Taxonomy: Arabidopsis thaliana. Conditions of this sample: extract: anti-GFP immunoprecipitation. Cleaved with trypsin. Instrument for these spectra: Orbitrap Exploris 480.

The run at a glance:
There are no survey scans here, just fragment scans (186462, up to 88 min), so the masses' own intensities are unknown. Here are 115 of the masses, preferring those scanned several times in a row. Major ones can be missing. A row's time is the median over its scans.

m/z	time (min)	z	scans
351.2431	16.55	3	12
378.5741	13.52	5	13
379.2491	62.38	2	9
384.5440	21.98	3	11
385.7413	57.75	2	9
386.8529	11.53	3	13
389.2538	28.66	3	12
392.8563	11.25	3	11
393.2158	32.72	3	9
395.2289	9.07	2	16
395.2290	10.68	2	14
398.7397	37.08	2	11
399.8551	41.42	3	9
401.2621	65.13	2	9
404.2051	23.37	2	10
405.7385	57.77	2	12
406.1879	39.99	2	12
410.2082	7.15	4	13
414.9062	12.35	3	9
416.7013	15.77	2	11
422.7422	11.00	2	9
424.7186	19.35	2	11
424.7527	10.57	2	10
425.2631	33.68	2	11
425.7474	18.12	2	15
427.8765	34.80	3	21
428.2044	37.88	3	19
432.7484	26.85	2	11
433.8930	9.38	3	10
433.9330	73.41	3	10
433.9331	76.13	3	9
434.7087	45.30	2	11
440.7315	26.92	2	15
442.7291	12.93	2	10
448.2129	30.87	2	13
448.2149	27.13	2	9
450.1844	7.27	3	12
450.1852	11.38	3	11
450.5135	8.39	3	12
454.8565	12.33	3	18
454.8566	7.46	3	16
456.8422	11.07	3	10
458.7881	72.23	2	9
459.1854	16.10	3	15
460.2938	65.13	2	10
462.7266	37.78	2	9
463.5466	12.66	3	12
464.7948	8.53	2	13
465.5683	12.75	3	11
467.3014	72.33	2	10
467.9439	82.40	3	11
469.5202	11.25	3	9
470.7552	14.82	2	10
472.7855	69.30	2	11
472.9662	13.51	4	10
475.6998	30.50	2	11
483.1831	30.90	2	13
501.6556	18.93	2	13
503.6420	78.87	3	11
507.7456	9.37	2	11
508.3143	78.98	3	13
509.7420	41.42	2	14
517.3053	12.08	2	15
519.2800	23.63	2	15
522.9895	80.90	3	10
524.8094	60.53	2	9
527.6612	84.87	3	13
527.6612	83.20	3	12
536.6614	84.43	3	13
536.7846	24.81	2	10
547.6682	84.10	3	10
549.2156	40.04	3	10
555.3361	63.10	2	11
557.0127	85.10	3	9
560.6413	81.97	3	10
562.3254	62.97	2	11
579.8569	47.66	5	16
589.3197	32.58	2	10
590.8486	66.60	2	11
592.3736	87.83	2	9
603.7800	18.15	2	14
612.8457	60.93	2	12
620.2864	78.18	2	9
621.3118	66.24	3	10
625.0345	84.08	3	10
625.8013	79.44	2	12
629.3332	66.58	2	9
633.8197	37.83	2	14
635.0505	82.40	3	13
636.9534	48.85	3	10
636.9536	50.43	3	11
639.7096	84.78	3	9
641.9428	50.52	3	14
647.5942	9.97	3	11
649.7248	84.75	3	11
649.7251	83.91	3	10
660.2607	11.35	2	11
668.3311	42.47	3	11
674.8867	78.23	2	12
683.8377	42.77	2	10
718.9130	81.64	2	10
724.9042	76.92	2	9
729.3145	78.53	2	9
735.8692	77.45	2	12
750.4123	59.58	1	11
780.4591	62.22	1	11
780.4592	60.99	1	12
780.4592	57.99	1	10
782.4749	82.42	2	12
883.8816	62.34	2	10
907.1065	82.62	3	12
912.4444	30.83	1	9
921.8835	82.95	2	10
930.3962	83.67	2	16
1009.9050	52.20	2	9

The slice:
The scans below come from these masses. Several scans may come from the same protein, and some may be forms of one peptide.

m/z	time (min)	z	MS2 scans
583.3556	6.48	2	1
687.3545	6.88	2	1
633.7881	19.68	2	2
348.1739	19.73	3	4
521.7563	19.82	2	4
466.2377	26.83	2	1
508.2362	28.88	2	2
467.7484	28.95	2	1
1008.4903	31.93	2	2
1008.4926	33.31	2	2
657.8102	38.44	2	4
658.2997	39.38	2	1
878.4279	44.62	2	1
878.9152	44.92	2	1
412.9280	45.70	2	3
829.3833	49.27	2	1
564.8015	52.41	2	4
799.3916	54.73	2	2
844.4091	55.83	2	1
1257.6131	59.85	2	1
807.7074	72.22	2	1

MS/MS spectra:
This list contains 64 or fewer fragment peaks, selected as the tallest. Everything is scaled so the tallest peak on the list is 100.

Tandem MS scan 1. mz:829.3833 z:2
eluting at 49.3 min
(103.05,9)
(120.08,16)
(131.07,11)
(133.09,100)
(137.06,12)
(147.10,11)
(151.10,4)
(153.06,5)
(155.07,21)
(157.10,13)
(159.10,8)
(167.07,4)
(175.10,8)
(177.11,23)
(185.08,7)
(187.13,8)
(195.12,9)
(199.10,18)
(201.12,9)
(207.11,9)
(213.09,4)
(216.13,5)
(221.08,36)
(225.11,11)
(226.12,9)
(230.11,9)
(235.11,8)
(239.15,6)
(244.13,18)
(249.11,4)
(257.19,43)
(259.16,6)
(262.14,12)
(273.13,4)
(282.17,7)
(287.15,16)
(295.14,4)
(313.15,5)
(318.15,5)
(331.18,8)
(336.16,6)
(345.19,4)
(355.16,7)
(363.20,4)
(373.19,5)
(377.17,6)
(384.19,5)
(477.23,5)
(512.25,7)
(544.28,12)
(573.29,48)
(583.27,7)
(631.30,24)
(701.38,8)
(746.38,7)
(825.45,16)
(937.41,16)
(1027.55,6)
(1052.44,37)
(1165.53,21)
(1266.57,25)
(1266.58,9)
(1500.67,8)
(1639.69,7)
Peak identities: 262.14 is y2; 377.17 is y3; 573.29 is y5; 701.38 is y6; 937.41 is y8; 1052.44 is y9; 1165.53 is y10; 1266.57 is y11; 1500.67 is y13; 157.10 is b2; 244.13 is b3; 226.12 is b3-H2O; 373.19 is b4-H2O; 216.13 is a3; 318.15 is internal-SFT-H2O; 336.16 is internal-SFT; 477.23 is internal-FTID; 120.08 is F immonium
Best hit: GVSFTIDC(+45.99)SKPVDDK isolated at M+1
ID confidence: 99%

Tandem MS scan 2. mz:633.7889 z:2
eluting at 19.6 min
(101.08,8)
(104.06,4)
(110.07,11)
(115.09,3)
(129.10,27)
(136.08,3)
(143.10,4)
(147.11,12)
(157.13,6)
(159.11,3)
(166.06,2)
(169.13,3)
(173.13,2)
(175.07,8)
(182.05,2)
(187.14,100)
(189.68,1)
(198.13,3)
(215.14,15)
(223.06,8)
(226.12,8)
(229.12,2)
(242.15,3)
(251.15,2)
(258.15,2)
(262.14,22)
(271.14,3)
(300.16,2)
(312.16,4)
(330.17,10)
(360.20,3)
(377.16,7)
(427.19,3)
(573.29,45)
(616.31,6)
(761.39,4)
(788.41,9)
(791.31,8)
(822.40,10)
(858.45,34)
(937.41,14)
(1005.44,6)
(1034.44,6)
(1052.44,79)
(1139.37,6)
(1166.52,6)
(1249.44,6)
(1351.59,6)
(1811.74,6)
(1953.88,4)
Peak identities: 147.11 is y1; 262.14 is y2; 377.16 is y3; 573.29 is y5; 788.41 is y7; 937.41 is y8; 1052.44 is y9; 215.14 is b2; 330.17 is b3; 1005.44 is b9; 1034.44 is y9-H2O; 312.16 is b3-H2O; 187.14 is a2; 229.12 is internal-ID
Best hit: TIDC(+45.99)SKPVDDK
ID confidence: 99%

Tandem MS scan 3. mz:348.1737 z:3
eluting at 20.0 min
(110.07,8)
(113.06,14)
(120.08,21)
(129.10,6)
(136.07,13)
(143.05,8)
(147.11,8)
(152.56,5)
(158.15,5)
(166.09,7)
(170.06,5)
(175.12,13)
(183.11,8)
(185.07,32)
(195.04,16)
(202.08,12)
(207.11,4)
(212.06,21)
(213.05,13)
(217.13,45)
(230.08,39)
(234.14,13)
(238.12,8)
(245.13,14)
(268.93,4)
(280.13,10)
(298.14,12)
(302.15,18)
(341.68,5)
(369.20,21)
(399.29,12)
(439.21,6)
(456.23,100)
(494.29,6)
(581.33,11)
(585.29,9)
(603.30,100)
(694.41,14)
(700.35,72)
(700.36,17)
Peak identities: 175.12 is y1; 369.20 is y3; 456.23 is y4; 603.30 is y5; 302.15 is y5^2; 700.35 is y6; 230.08 is b2; 585.29 is y5-H2O; 341.68 is y6-H2O^2; 213.05 is b2-NH3; 202.08 is a2; 217.13 is internal-PF-CO; 245.13 is internal-PF; 110.07 is H immonium; 120.08 is F immonium
Best hit: DNIPFSHGR
ID confidence: 99%

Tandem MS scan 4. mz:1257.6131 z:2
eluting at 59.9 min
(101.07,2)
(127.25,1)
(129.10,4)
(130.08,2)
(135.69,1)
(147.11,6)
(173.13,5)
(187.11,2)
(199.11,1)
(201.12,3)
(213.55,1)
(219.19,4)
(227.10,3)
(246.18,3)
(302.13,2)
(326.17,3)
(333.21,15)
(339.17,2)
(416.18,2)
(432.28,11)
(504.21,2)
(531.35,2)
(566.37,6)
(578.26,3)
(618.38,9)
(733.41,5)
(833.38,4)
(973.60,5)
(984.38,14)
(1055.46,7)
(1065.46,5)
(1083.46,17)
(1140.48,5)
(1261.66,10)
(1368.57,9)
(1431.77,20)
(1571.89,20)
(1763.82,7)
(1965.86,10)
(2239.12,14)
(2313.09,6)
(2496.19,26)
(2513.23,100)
Peak identities: 147.11 is y1; 246.18 is y2; 333.21 is y3; 432.28 is y4; 531.35 is y5; 618.38 is y6; 733.41 is y7; 1261.66 is y12; 1431.77 is y14; 201.12 is b2; 504.21 is b5; 984.38 is b9; 1083.46 is b10; 1140.48 is b11; 1368.57 is b13; 129.10 is y1-H2O; 1065.46 is b10-H2O; 1763.82 is b17-H2O; 1965.86 is b19-H2O; 173.13 is a2; 1055.46 is a10; 187.11 is internal-SV; 302.13 is internal-SVD; 416.18 is internal-NSVD
Best hit: SLGDMNDNHVGIDINSVDSVVSVK
ID confidence: 99%

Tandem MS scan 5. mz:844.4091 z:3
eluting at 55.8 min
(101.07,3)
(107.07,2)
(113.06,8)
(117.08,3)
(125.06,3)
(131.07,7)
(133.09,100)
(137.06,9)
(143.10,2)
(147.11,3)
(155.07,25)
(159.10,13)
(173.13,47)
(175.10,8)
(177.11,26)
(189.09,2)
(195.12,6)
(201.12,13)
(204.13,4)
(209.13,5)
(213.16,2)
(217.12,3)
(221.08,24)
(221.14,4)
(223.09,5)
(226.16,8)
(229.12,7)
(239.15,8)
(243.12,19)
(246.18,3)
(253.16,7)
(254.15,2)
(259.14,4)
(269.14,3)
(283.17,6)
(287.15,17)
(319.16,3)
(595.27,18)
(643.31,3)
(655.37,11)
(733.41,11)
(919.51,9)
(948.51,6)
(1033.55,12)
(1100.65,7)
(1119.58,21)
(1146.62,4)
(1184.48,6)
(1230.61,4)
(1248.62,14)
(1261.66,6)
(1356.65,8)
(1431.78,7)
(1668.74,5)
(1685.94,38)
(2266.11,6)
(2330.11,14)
Peak identities: 147.11 is y1; 246.18 is y2; 733.41 is y7; 919.51 is y9; 1033.55 is y10; 1146.62 is y11; 1261.66 is y12; 1431.78 is y14; 2330.11 is y22; 201.12 is b2; 2266.11 is y22-CH4SO; 173.13 is a2
Best hit: SLGDM(+15.99)NDNHVGIDINSVDSVVSVK isolated at M+1
ID confidence: 90%

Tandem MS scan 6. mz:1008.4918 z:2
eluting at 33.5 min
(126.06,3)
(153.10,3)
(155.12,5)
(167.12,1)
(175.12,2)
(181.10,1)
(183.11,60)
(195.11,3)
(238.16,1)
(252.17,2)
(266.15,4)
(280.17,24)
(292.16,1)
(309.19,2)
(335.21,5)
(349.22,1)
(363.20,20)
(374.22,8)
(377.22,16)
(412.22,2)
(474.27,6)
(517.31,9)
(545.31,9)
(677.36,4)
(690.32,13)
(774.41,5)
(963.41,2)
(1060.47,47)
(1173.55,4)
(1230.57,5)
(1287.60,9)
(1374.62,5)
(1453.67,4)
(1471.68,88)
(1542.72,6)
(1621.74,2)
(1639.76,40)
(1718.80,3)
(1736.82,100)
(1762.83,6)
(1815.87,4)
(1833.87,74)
Peak identities: 175.12 is y1; 374.22 is y3; 690.32 is y6; 963.41 is y9; 1060.47 is y10; 1173.55 is y11; 1230.57 is y12; 1287.60 is y13; 1374.62 is y14; 1471.68 is y15; 1542.72 is y16; 1639.76 is y17; 1736.82 is y18; 1833.87 is y19; 183.11 is b2; 280.17 is b3; 377.22 is b4; 474.27 is b5; 545.31 is b6; 1453.67 is y15-H2O; 1621.74 is y17-H2O; 1718.80 is y18-H2O; 1815.87 is y19-H2O; 155.12 is a2; 252.17 is a3; 349.22 is a4; 517.31 is a6; 167.12 is internal-PP-CO; 195.11 is internal-PP; 266.15 is internal-PPA; 292.16 is internal-PPP; 363.20 is internal-PPPA; 412.22 is internal-PSGGL
Best hit: (+26.02)-VGPPPAPSGGLPGTDNSDQAR
ID confidence: 90%

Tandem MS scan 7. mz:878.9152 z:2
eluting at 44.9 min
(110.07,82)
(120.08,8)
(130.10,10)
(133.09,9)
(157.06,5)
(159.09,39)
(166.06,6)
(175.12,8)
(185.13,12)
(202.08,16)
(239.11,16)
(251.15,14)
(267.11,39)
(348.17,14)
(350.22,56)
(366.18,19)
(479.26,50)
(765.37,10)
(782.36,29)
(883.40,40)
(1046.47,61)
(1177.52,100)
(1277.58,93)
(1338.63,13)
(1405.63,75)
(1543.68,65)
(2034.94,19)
Peak identities: 175.12 is y1; 782.36 is y8; 883.40 is y9; 1046.47 is y10; 1177.52 is y11; 1405.63 is y13; 350.22 is b3; 479.26 is b4; 239.11 is internal-HE-CO; 251.15 is internal-IH; 267.11 is internal-HE; 348.17 is internal-HEV-H2O; 366.18 is internal-HEV; 110.07 is H immonium; 120.08 is F immonium
Best hit: VIHEVMYTGFAGSMGR isolated at M+2
ID confidence: 90%

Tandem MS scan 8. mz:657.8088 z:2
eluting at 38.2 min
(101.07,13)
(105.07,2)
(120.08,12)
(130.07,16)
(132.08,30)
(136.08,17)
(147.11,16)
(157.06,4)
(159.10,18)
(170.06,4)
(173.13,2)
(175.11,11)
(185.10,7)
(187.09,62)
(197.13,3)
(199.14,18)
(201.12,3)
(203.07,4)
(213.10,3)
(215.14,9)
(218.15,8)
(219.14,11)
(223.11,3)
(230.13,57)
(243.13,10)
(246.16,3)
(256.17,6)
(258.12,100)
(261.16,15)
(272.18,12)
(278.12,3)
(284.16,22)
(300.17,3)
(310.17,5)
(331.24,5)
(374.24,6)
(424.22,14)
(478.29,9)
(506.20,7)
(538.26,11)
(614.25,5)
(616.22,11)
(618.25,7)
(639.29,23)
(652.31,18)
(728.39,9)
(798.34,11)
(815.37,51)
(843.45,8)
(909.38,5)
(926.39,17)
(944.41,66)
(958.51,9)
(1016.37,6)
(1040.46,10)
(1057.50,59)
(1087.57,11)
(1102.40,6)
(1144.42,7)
Peak identities: 310.17 is y2; 424.22 is y3; 538.26 is y4; 652.31 is y5; 815.37 is y6; 944.41 is y7; 1057.50 is y8; 258.12 is b2; 798.34 is y6-NH3; 926.39 is y7-H2O; 1040.46 is y8-NH3; 230.13 is a2; 215.14 is internal-IE-CO; 243.13 is internal-IE; 272.18 is internal-WI-CO; 300.17 is internal-WI; 136.08 is Y immonium
Best hit: AWIEYNNNYK
ID confidence: 99%

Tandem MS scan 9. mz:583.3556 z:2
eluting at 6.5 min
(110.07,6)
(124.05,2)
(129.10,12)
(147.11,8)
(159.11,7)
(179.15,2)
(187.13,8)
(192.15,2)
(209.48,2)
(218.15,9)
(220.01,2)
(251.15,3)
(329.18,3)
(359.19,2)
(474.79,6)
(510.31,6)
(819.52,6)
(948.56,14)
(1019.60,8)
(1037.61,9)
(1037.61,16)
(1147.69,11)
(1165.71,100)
Peak identities: 147.11 is y1; 218.15 is y2; 1037.61 is y9; 819.52 is b7; 948.56 is b8; 474.79 is b8^2; 1019.60 is b9; 510.31 is b9^2; 129.10 is y1-H2O; 329.18 is y3-H2O; 1165.71 is precursor
Best hit: KPNRPLIEAK
ID confidence: 90%

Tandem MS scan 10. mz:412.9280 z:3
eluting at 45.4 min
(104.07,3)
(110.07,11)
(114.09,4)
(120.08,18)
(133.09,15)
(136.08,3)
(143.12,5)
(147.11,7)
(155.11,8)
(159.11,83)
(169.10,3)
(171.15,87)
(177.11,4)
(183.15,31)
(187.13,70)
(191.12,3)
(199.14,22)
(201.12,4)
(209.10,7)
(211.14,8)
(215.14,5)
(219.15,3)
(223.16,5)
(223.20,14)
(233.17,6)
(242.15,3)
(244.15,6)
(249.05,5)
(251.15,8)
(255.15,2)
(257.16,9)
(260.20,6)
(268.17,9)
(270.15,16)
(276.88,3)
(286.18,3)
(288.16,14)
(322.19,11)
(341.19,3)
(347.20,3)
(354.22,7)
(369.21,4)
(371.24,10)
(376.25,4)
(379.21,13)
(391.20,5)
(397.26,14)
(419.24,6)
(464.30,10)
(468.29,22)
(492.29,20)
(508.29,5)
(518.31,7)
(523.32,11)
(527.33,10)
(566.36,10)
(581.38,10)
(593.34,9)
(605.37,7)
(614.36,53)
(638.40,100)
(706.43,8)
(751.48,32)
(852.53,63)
Peak identities: 147.11 is y1; 260.20 is y2; 397.26 is y3; 468.29 is y4; 581.38 is y5; 638.40 is y6; 751.48 is y7; 376.25 is y7^2; 852.53 is y8; 199.14 is b2; 286.18 is b3; 268.17 is b3-H2O; 171.15 is a2; 201.12 is internal-VT; 209.10 is internal-AH; 215.14 is internal-TI; 223.16 is internal-HL-CO; 242.15 is internal-GLA; 251.15 is internal-HL; 270.15 is internal-SVT-H2O; 288.16 is internal-SVT; 322.19 is internal-LAH; 379.21 is internal-GLAH; 110.07 is H immonium
Best hit: VVSVTIGLAHLK
ID confidence: 99%

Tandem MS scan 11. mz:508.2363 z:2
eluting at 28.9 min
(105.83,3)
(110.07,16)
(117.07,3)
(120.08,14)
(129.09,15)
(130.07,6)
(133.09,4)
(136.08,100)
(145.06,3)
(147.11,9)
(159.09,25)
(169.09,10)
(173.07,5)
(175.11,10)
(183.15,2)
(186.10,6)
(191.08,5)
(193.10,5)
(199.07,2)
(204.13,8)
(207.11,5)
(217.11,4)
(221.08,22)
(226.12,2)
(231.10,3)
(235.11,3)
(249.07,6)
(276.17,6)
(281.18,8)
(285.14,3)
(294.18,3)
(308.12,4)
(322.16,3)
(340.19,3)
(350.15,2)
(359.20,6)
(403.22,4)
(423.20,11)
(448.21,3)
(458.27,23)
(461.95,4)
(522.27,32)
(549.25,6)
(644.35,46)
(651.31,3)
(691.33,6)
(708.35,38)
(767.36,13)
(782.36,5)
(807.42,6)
Peak identities: 276.17 is y2; 423.20 is y3; 522.27 is y4; 708.35 is y5; 145.06 is b2; 308.12 is b3; 359.20 is y3-CH4SO; 458.27 is y4-CH4SO; 644.35 is y5-CH4SO; 691.33 is y5-NH3; 807.42 is y6-CH4SO; 117.07 is a2; 322.16 is internal-YW-CO; 350.15 is internal-YW; 136.08 is Y immonium; 159.09 is W immonium
Best hit: SGYWVM(+15.99)TR
ID confidence: 98%

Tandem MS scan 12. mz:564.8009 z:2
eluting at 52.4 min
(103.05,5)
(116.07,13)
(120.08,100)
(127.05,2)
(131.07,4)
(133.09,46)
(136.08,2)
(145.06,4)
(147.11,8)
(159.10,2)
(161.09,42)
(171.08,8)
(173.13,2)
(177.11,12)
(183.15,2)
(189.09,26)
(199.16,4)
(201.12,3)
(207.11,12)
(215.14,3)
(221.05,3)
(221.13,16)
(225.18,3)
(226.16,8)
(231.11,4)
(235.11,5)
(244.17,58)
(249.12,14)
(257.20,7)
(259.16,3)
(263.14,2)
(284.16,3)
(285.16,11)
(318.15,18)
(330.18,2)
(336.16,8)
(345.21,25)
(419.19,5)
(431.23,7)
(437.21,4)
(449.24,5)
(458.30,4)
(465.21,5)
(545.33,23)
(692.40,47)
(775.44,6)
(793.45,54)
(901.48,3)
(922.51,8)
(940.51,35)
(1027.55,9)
Peak identities: 147.11 is y1; 244.17 is y2; 345.21 is y3; 458.30 is y4; 545.33 is y5; 692.40 is y6; 793.45 is y7; 940.51 is y8; 1027.55 is y9; 189.09 is b2; 336.16 is b3; 437.21 is b4; 226.16 is y2-H2O; 775.44 is y7-H2O; 922.51 is y8-H2O; 318.15 is b3-H2O; 419.19 is b4-H2O; 161.09 is a2; 173.13 is internal-SI-CO; 201.12 is internal-SI; 207.11 is internal-SF-CO; 215.14 is internal-IT; 221.13 is internal-FT-CO; 231.11 is internal-FT-H2O; 235.11 is internal-SF; 249.12 is internal-FT; 120.08 is F immonium
Best hit: TSFTFSITPK
ID confidence: 99%

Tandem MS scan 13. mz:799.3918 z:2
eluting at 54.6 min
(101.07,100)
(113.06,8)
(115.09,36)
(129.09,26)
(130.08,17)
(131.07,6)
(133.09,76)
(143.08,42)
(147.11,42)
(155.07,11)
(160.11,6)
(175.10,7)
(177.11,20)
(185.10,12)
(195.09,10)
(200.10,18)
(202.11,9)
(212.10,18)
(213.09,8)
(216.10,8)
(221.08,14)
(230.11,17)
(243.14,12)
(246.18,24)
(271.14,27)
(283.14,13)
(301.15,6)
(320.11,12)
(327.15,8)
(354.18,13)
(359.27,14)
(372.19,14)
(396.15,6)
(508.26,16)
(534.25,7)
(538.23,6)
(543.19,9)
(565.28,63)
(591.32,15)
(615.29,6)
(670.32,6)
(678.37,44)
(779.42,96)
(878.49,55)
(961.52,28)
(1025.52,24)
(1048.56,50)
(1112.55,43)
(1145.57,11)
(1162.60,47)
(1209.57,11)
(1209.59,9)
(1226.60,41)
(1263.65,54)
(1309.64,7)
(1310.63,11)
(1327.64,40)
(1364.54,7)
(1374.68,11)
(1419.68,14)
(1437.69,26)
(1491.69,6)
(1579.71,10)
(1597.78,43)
Peak identities: 147.11 is y1; 246.18 is y2; 359.27 is y3; 508.26 is y4; 565.28 is y5; 678.37 is y6; 779.42 is y7; 878.49 is y8; 1025.52 is y9; 1112.55 is y10; 1226.60 is y11; 1327.64 is y12; 143.08 is b2; 271.14 is b3; 372.19 is b4; 961.52 is y9-CH4SO; 1048.56 is y10-CH4SO; 1162.60 is y11-CH4SO; 1209.57 is y11-NH3; 1263.65 is y12-CH4SO; 1309.64 is y12-H2O; 1310.63 is y12-NH3; 1437.69 is y13-H2O; 354.18 is b4-H2O; 115.09 is a2; 1597.78 is precursor; 200.10 is internal-AQ; 212.10 is internal-QT-H2O; 230.11 is internal-QT; 283.14 is internal-AQT-H2O; 301.15 is internal-AQT; 320.11 is internal-LGC(+45.99); 101.07 is Q immonium
Best hit: AAQTNSM(+15.99)VTLGC(+45.99)LVK
ID confidence: 99%

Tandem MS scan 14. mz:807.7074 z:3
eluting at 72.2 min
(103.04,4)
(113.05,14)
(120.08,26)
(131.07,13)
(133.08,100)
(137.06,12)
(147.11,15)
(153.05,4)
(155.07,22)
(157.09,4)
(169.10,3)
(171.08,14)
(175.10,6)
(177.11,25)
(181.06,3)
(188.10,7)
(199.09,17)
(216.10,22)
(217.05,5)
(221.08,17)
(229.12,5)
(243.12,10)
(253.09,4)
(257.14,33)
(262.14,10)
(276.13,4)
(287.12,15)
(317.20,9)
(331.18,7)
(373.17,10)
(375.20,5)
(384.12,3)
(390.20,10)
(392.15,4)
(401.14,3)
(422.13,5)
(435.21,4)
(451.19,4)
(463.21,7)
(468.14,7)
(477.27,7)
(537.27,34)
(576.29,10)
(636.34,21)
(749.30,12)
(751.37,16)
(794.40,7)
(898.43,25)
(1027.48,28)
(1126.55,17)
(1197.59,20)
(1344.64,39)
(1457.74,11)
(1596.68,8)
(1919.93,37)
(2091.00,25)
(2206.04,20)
Peak identities: 147.11 is y1; 262.14 is y2; 390.20 is y3; 537.27 is y4; 636.34 is y5; 751.37 is y6; 898.43 is y7; 1027.48 is y8; 1126.55 is y9; 1197.59 is y10; 1344.64 is y11; 1457.74 is y12; 1919.93 is y16; 2091.00 is y18; 2206.04 is y19; 216.10 is b2; 373.17 is y3-NH3; 188.10 is a2; 229.12 is internal-VE; 276.13 is internal-FQ; 375.20 is internal-VFQ; 392.15 is internal-EFD; 401.14 is internal-NN(+0.98)GN; 463.21 is internal-PNNH; 576.29 is internal-PNNHL; 120.08 is F immonium
Best hit: TNN(+0.98)GNPNNHLFAVEFDVFQDK
ID confidence: 75%
Not ruled out: TNNGN(+0.98)PNNHLFAVEFDVFQDK - 10%; something else - 15%

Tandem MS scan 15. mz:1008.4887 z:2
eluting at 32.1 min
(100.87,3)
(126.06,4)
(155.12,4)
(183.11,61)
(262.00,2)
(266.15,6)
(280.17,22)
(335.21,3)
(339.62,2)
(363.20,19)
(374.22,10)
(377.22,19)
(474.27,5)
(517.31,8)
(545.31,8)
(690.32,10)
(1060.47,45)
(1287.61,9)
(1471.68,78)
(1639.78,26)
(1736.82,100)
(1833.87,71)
Peak identities: 374.22 is y3; 690.32 is y6; 1060.47 is y10; 1287.61 is y13; 1471.68 is y15; 1639.78 is y17; 1736.82 is y18; 1833.87 is y19; 183.11 is b2; 280.17 is b3; 377.22 is b4; 474.27 is b5; 545.31 is b6; 155.12 is a2; 517.31 is a6; 266.15 is internal-PPA; 363.20 is internal-PPPA
Best hit: (+26.02)-VGPPPAPSGGLPGTDNSDQAR
ID confidence: 40%
Not ruled out: something else - 60%

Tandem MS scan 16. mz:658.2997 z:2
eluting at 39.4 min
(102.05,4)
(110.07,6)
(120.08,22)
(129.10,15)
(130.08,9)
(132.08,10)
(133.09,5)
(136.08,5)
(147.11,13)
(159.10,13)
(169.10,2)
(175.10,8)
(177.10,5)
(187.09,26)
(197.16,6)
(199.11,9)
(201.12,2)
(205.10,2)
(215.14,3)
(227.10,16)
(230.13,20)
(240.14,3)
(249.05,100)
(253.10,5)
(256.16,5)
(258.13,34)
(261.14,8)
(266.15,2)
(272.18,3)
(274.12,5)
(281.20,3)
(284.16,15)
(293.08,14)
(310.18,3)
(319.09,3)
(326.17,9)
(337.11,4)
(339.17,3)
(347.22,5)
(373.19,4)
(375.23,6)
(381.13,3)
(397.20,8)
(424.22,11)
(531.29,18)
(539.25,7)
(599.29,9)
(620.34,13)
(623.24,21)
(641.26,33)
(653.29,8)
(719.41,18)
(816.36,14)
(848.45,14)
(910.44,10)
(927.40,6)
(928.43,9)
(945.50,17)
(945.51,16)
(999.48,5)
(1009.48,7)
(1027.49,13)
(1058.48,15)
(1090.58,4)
Relative to scan 8, the neutral mass is about 0.98 Da heavier. Recurring here: scan 8's b2, y2 and y3. Shifted by that mass: scan 8's y4 to 539.25, y5 to 653.29, y6 to 816.36, y8 to 1058.48.
Peak identities: 147.11 is y1; 310.18 is y2; 424.22 is y3; 539.25 is y4; 653.29 is y5; 816.36 is y6; 1058.48 is y8; 258.13 is b2; 927.40 is y7-H2O; 230.13 is a2; 102.05 is E immonium; 136.08 is Y immonium
Best hit: AWIEYNN(+0.98)NYK
ID confidence: 95%

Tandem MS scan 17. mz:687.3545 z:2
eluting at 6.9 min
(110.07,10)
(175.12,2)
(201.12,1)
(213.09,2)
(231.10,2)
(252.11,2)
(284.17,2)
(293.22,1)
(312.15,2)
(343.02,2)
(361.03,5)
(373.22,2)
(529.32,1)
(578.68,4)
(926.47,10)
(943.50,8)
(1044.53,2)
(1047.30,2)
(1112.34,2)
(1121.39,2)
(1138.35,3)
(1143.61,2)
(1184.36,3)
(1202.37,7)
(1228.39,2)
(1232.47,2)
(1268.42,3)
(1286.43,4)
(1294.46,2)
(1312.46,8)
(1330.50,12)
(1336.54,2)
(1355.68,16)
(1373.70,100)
Peak identities: 175.12 is y1; 373.22 is y3; 529.32 is y4; 943.50 is y8; 1143.61 is y10; 231.10 is b2; 926.47 is y8-NH3; 213.09 is b2-H2O; 312.15 is b3-H2O; 1373.70 is precursor
Best hit: ETVTPTSERPTR
ID confidence: 90%

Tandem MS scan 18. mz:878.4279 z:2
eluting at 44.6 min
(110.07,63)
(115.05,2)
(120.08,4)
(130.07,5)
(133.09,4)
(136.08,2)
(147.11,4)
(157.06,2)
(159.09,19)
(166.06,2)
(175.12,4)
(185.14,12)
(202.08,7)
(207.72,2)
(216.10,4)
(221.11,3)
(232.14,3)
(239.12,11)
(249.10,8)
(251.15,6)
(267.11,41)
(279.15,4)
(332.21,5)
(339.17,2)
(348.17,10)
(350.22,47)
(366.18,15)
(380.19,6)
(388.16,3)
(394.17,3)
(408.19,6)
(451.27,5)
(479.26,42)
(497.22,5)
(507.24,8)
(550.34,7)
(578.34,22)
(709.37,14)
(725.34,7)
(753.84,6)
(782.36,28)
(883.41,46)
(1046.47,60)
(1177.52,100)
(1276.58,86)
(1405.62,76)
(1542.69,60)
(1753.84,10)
Peak identities: 175.12 is y1; 232.14 is y2; 507.24 is y5; 725.34 is y7; 782.36 is y8; 883.41 is y9; 1046.47 is y10; 1177.52 is y11; 1276.58 is y12; 1405.62 is y13; 1542.69 is y14; 350.22 is b3; 479.26 is b4; 578.34 is b5; 709.37 is b6; 332.21 is b3-H2O; 451.27 is a4; 550.34 is a5; 216.10 is internal-AGS; 239.12 is internal-HE-CO; 249.10 is internal-HE-H2O; 251.15 is internal-IH; 267.11 is internal-HE; 348.17 is internal-HEV-H2O; 366.18 is internal-HEV; 380.19 is internal-IHE; 497.22 is internal-HEVM; 110.07 is H immonium; 120.08 is F immonium; 136.08 is Y immonium
Best hit: VIHEVMYTGFAGSMGR isolated at M+1
ID confidence: 90%

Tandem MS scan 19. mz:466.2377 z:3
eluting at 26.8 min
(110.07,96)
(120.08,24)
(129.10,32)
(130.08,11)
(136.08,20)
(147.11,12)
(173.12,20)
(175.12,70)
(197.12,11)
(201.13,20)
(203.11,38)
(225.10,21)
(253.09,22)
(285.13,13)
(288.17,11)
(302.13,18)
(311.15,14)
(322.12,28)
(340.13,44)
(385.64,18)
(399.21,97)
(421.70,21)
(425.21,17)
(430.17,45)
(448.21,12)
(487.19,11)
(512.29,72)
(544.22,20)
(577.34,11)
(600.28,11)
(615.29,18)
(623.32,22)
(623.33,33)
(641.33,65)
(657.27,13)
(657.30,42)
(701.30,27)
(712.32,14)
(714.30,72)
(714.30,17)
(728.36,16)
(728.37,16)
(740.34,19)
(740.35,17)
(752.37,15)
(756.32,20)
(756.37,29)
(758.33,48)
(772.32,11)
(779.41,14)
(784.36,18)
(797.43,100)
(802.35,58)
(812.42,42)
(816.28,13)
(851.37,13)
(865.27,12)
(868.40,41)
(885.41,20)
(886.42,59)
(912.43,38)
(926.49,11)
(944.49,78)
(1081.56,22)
Peak identities: 175.12 is y1; 399.21 is y3; 512.29 is y4; 641.33 is y5; 797.43 is y7; 944.49 is y8; 1081.56 is y9; 201.13 is b2; 600.28 is b5; 657.30 is b6; 756.37 is b7; 885.41 is b8; 623.32 is y5-H2O; 779.41 is y7-H2O; 926.49 is y8-H2O; 728.37 is a7; 253.09 is internal-DH; 285.13 is internal-HF; 340.13 is internal-SDH; 487.19 is internal-SDHF; 110.07 is H immonium; 120.08 is F immonium
Best hit: LSDHFGVELSHR
ID confidence: 99%

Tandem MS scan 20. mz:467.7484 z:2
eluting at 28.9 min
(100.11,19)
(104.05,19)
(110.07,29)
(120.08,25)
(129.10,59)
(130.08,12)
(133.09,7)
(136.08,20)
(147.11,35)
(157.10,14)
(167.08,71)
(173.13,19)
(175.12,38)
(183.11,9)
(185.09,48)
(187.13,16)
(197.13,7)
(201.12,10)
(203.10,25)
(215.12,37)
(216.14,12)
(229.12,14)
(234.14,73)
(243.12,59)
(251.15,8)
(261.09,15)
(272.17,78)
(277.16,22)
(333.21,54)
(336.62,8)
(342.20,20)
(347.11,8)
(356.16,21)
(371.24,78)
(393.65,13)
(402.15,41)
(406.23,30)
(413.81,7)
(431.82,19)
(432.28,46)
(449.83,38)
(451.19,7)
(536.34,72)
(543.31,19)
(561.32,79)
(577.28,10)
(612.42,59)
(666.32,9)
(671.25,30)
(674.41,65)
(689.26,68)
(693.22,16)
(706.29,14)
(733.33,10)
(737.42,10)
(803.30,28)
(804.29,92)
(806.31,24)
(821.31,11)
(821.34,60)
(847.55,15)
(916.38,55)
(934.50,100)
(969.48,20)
Peak identities: 147.11 is y1; 234.14 is y2; 333.21 is y3; 432.28 is y4; 561.32 is y5; 674.41 is y6; 261.09 is b2; 129.10 is y1-H2O; 543.31 is y5-H2O; 356.16 is b3-H2O; 342.20 is internal-LEV; 104.05 is M immonium
Best hit: EMLEVVSK
ID confidence: 99%

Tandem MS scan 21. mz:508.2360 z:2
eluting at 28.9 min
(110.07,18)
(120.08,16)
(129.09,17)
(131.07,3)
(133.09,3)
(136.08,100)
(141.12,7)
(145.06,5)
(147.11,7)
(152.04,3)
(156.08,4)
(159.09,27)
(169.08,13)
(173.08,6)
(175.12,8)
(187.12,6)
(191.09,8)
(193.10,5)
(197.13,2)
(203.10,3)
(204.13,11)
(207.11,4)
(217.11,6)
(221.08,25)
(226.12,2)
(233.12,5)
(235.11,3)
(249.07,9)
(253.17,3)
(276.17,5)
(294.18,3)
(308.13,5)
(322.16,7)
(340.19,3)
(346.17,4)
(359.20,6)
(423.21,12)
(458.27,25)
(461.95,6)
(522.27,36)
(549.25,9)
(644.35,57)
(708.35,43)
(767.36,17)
The same precursor as scan 11 and at about the same time. Recurring here: that scan's b2, b3, y2, y3, y4 and y5.
Peak identities: 175.12 is y1; 276.17 is y2; 423.21 is y3; 522.27 is y4; 708.35 is y5; 145.06 is b2; 308.13 is b3; 359.20 is y3-CH4SO; 458.27 is y4-CH4SO; 644.35 is y5-CH4SO; 346.17 is y5-NH3^2; 136.08 is Y immonium; 159.09 is W immonium
Best hit: SGYWVM(+15.99)TR
ID confidence: 99%

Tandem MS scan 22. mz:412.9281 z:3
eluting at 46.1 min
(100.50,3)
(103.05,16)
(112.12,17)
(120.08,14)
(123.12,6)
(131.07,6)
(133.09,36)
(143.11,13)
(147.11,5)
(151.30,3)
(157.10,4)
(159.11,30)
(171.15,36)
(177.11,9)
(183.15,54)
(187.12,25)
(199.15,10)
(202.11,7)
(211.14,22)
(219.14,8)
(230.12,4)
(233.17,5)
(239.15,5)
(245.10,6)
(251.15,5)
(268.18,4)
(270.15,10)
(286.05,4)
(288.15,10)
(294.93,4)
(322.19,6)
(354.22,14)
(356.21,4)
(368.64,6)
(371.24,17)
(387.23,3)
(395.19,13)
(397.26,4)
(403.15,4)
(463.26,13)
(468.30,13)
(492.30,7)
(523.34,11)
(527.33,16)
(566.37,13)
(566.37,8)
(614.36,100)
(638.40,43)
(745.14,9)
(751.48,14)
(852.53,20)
Same precursor as scan 10. The peaks in common include scan 10's b2, y1, y3, y4, y6, y7 and y8.
Peak identities: 147.11 is y1; 397.26 is y3; 468.30 is y4; 638.40 is y6; 751.48 is y7; 852.53 is y8; 199.15 is b2; 171.15 is a2; 270.15 is internal-SVT-H2O; 288.15 is internal-SVT; 322.19 is internal-LAH; 387.23 is internal-VSVT
Best hit: VVSVTIGLAHLK
ID confidence: 99%

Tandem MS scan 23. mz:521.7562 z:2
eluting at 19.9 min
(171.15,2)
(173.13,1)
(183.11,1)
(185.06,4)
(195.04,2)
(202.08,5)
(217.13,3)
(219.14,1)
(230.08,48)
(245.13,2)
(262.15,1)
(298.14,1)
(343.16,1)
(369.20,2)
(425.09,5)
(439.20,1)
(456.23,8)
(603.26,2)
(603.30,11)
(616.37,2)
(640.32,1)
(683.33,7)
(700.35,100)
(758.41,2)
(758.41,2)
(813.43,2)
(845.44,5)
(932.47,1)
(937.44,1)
The same neutral mass as scan 3, at another charge and at about the same time. Shared peaks include scan 3's b2, y3, y4, y5 and y6.
Peak identities: 369.20 is y3; 456.23 is y4; 603.30 is y5; 700.35 is y6; 813.43 is y7; 230.08 is b2; 343.16 is b3; 439.20 is y4-NH3; 683.33 is y6-NH3; 202.08 is a2; 217.13 is internal-PF-CO; 245.13 is internal-PF
Best hit: DNIPFSHGR
ID confidence: 99%

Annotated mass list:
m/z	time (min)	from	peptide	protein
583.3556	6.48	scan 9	KPNRPLIEAK	At1g53070
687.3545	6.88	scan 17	ETVTPTSERPTR	DEK2
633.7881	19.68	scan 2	TIDC(+45.99)SKPVDDK	RPL22B (or a close relative)
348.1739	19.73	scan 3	DNIPFSHGR	At1g53070
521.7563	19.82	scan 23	DNIPFSHGR	At1g53070
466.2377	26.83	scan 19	LSDHFGVELSHR	DEK2
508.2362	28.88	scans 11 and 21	SGYWVM(+15.99)TR	At1g53070
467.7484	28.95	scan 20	EMLEVVSK	DEK2
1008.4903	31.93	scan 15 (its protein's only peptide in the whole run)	(+26.02)-VGPPPAPSGGLPGTDNSDQAR (only a guess)	16 kDa subunit of oxygen evolving system of photosystem II (A0A178UY46), if the peptide is right (rests on one peptide)
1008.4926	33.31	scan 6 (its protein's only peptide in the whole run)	(+26.02)-VGPPPAPSGGLPGTDNSDQAR	16 kDa subunit of oxygen evolving system of photosystem II (A0A178UY46) (rests on one peptide)
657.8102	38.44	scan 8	AWIEYNNNYK	At1g53070
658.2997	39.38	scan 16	AWIEYNN(+0.98)NYK	At1g53070
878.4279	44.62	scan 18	VIHEVMYTGFAGSMGR isolated at M+1	At1g53070
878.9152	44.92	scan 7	VIHEVMYTGFAGSMGR isolated at M+2	At1g53070
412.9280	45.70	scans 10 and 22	VVSVTIGLAHLK	At1g53070
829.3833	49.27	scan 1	GVSFTIDC(+45.99)SKPVDDK isolated at M+1	RPL22B (or a close relative)
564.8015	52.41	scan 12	TSFTFSITPK	At1g53070
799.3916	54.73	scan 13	AAQTNSM(+15.99)VTLGC(+45.99)LVK	-
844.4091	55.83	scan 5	SLGDM(+15.99)NDNHVGIDINSVDSVVSVK isolated at M+1	At1g53070
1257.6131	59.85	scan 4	SLGDMNDNHVGIDINSVDSVVSVK	At1g53070
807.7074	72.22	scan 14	TNN(+0.98)GNPNNHLFAVEFDVFQDK (uncertain)	At1g53070

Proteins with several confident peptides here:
- Scans 1 and 2: 2 peptides of Large ribosomal subunit protein eL22z (RPL22B, Q9M9W1). These scans cover residues 15-29 of its 124 residues. Each could also come from a close relative.
- Scans 3, 4, 5, 7, 8, 9, 10, 11, 12, 14, 16, 18, 21, 22 and 23: 9 peptides of Lectin-like protein At1g53070 (At1g53070, Q9LNN2). These scans cover residues 64-72, 93-102, 136-188, 206-237 and 243-258 of its 272 residues.
- Scans 17, 19 and 20: 3 peptides of DEK domain-containing chromatin-associated protein 2 (DEK2, Q84JB7). These scans cover residues 92-103, 431-438 and 457-468 of its 530 residues.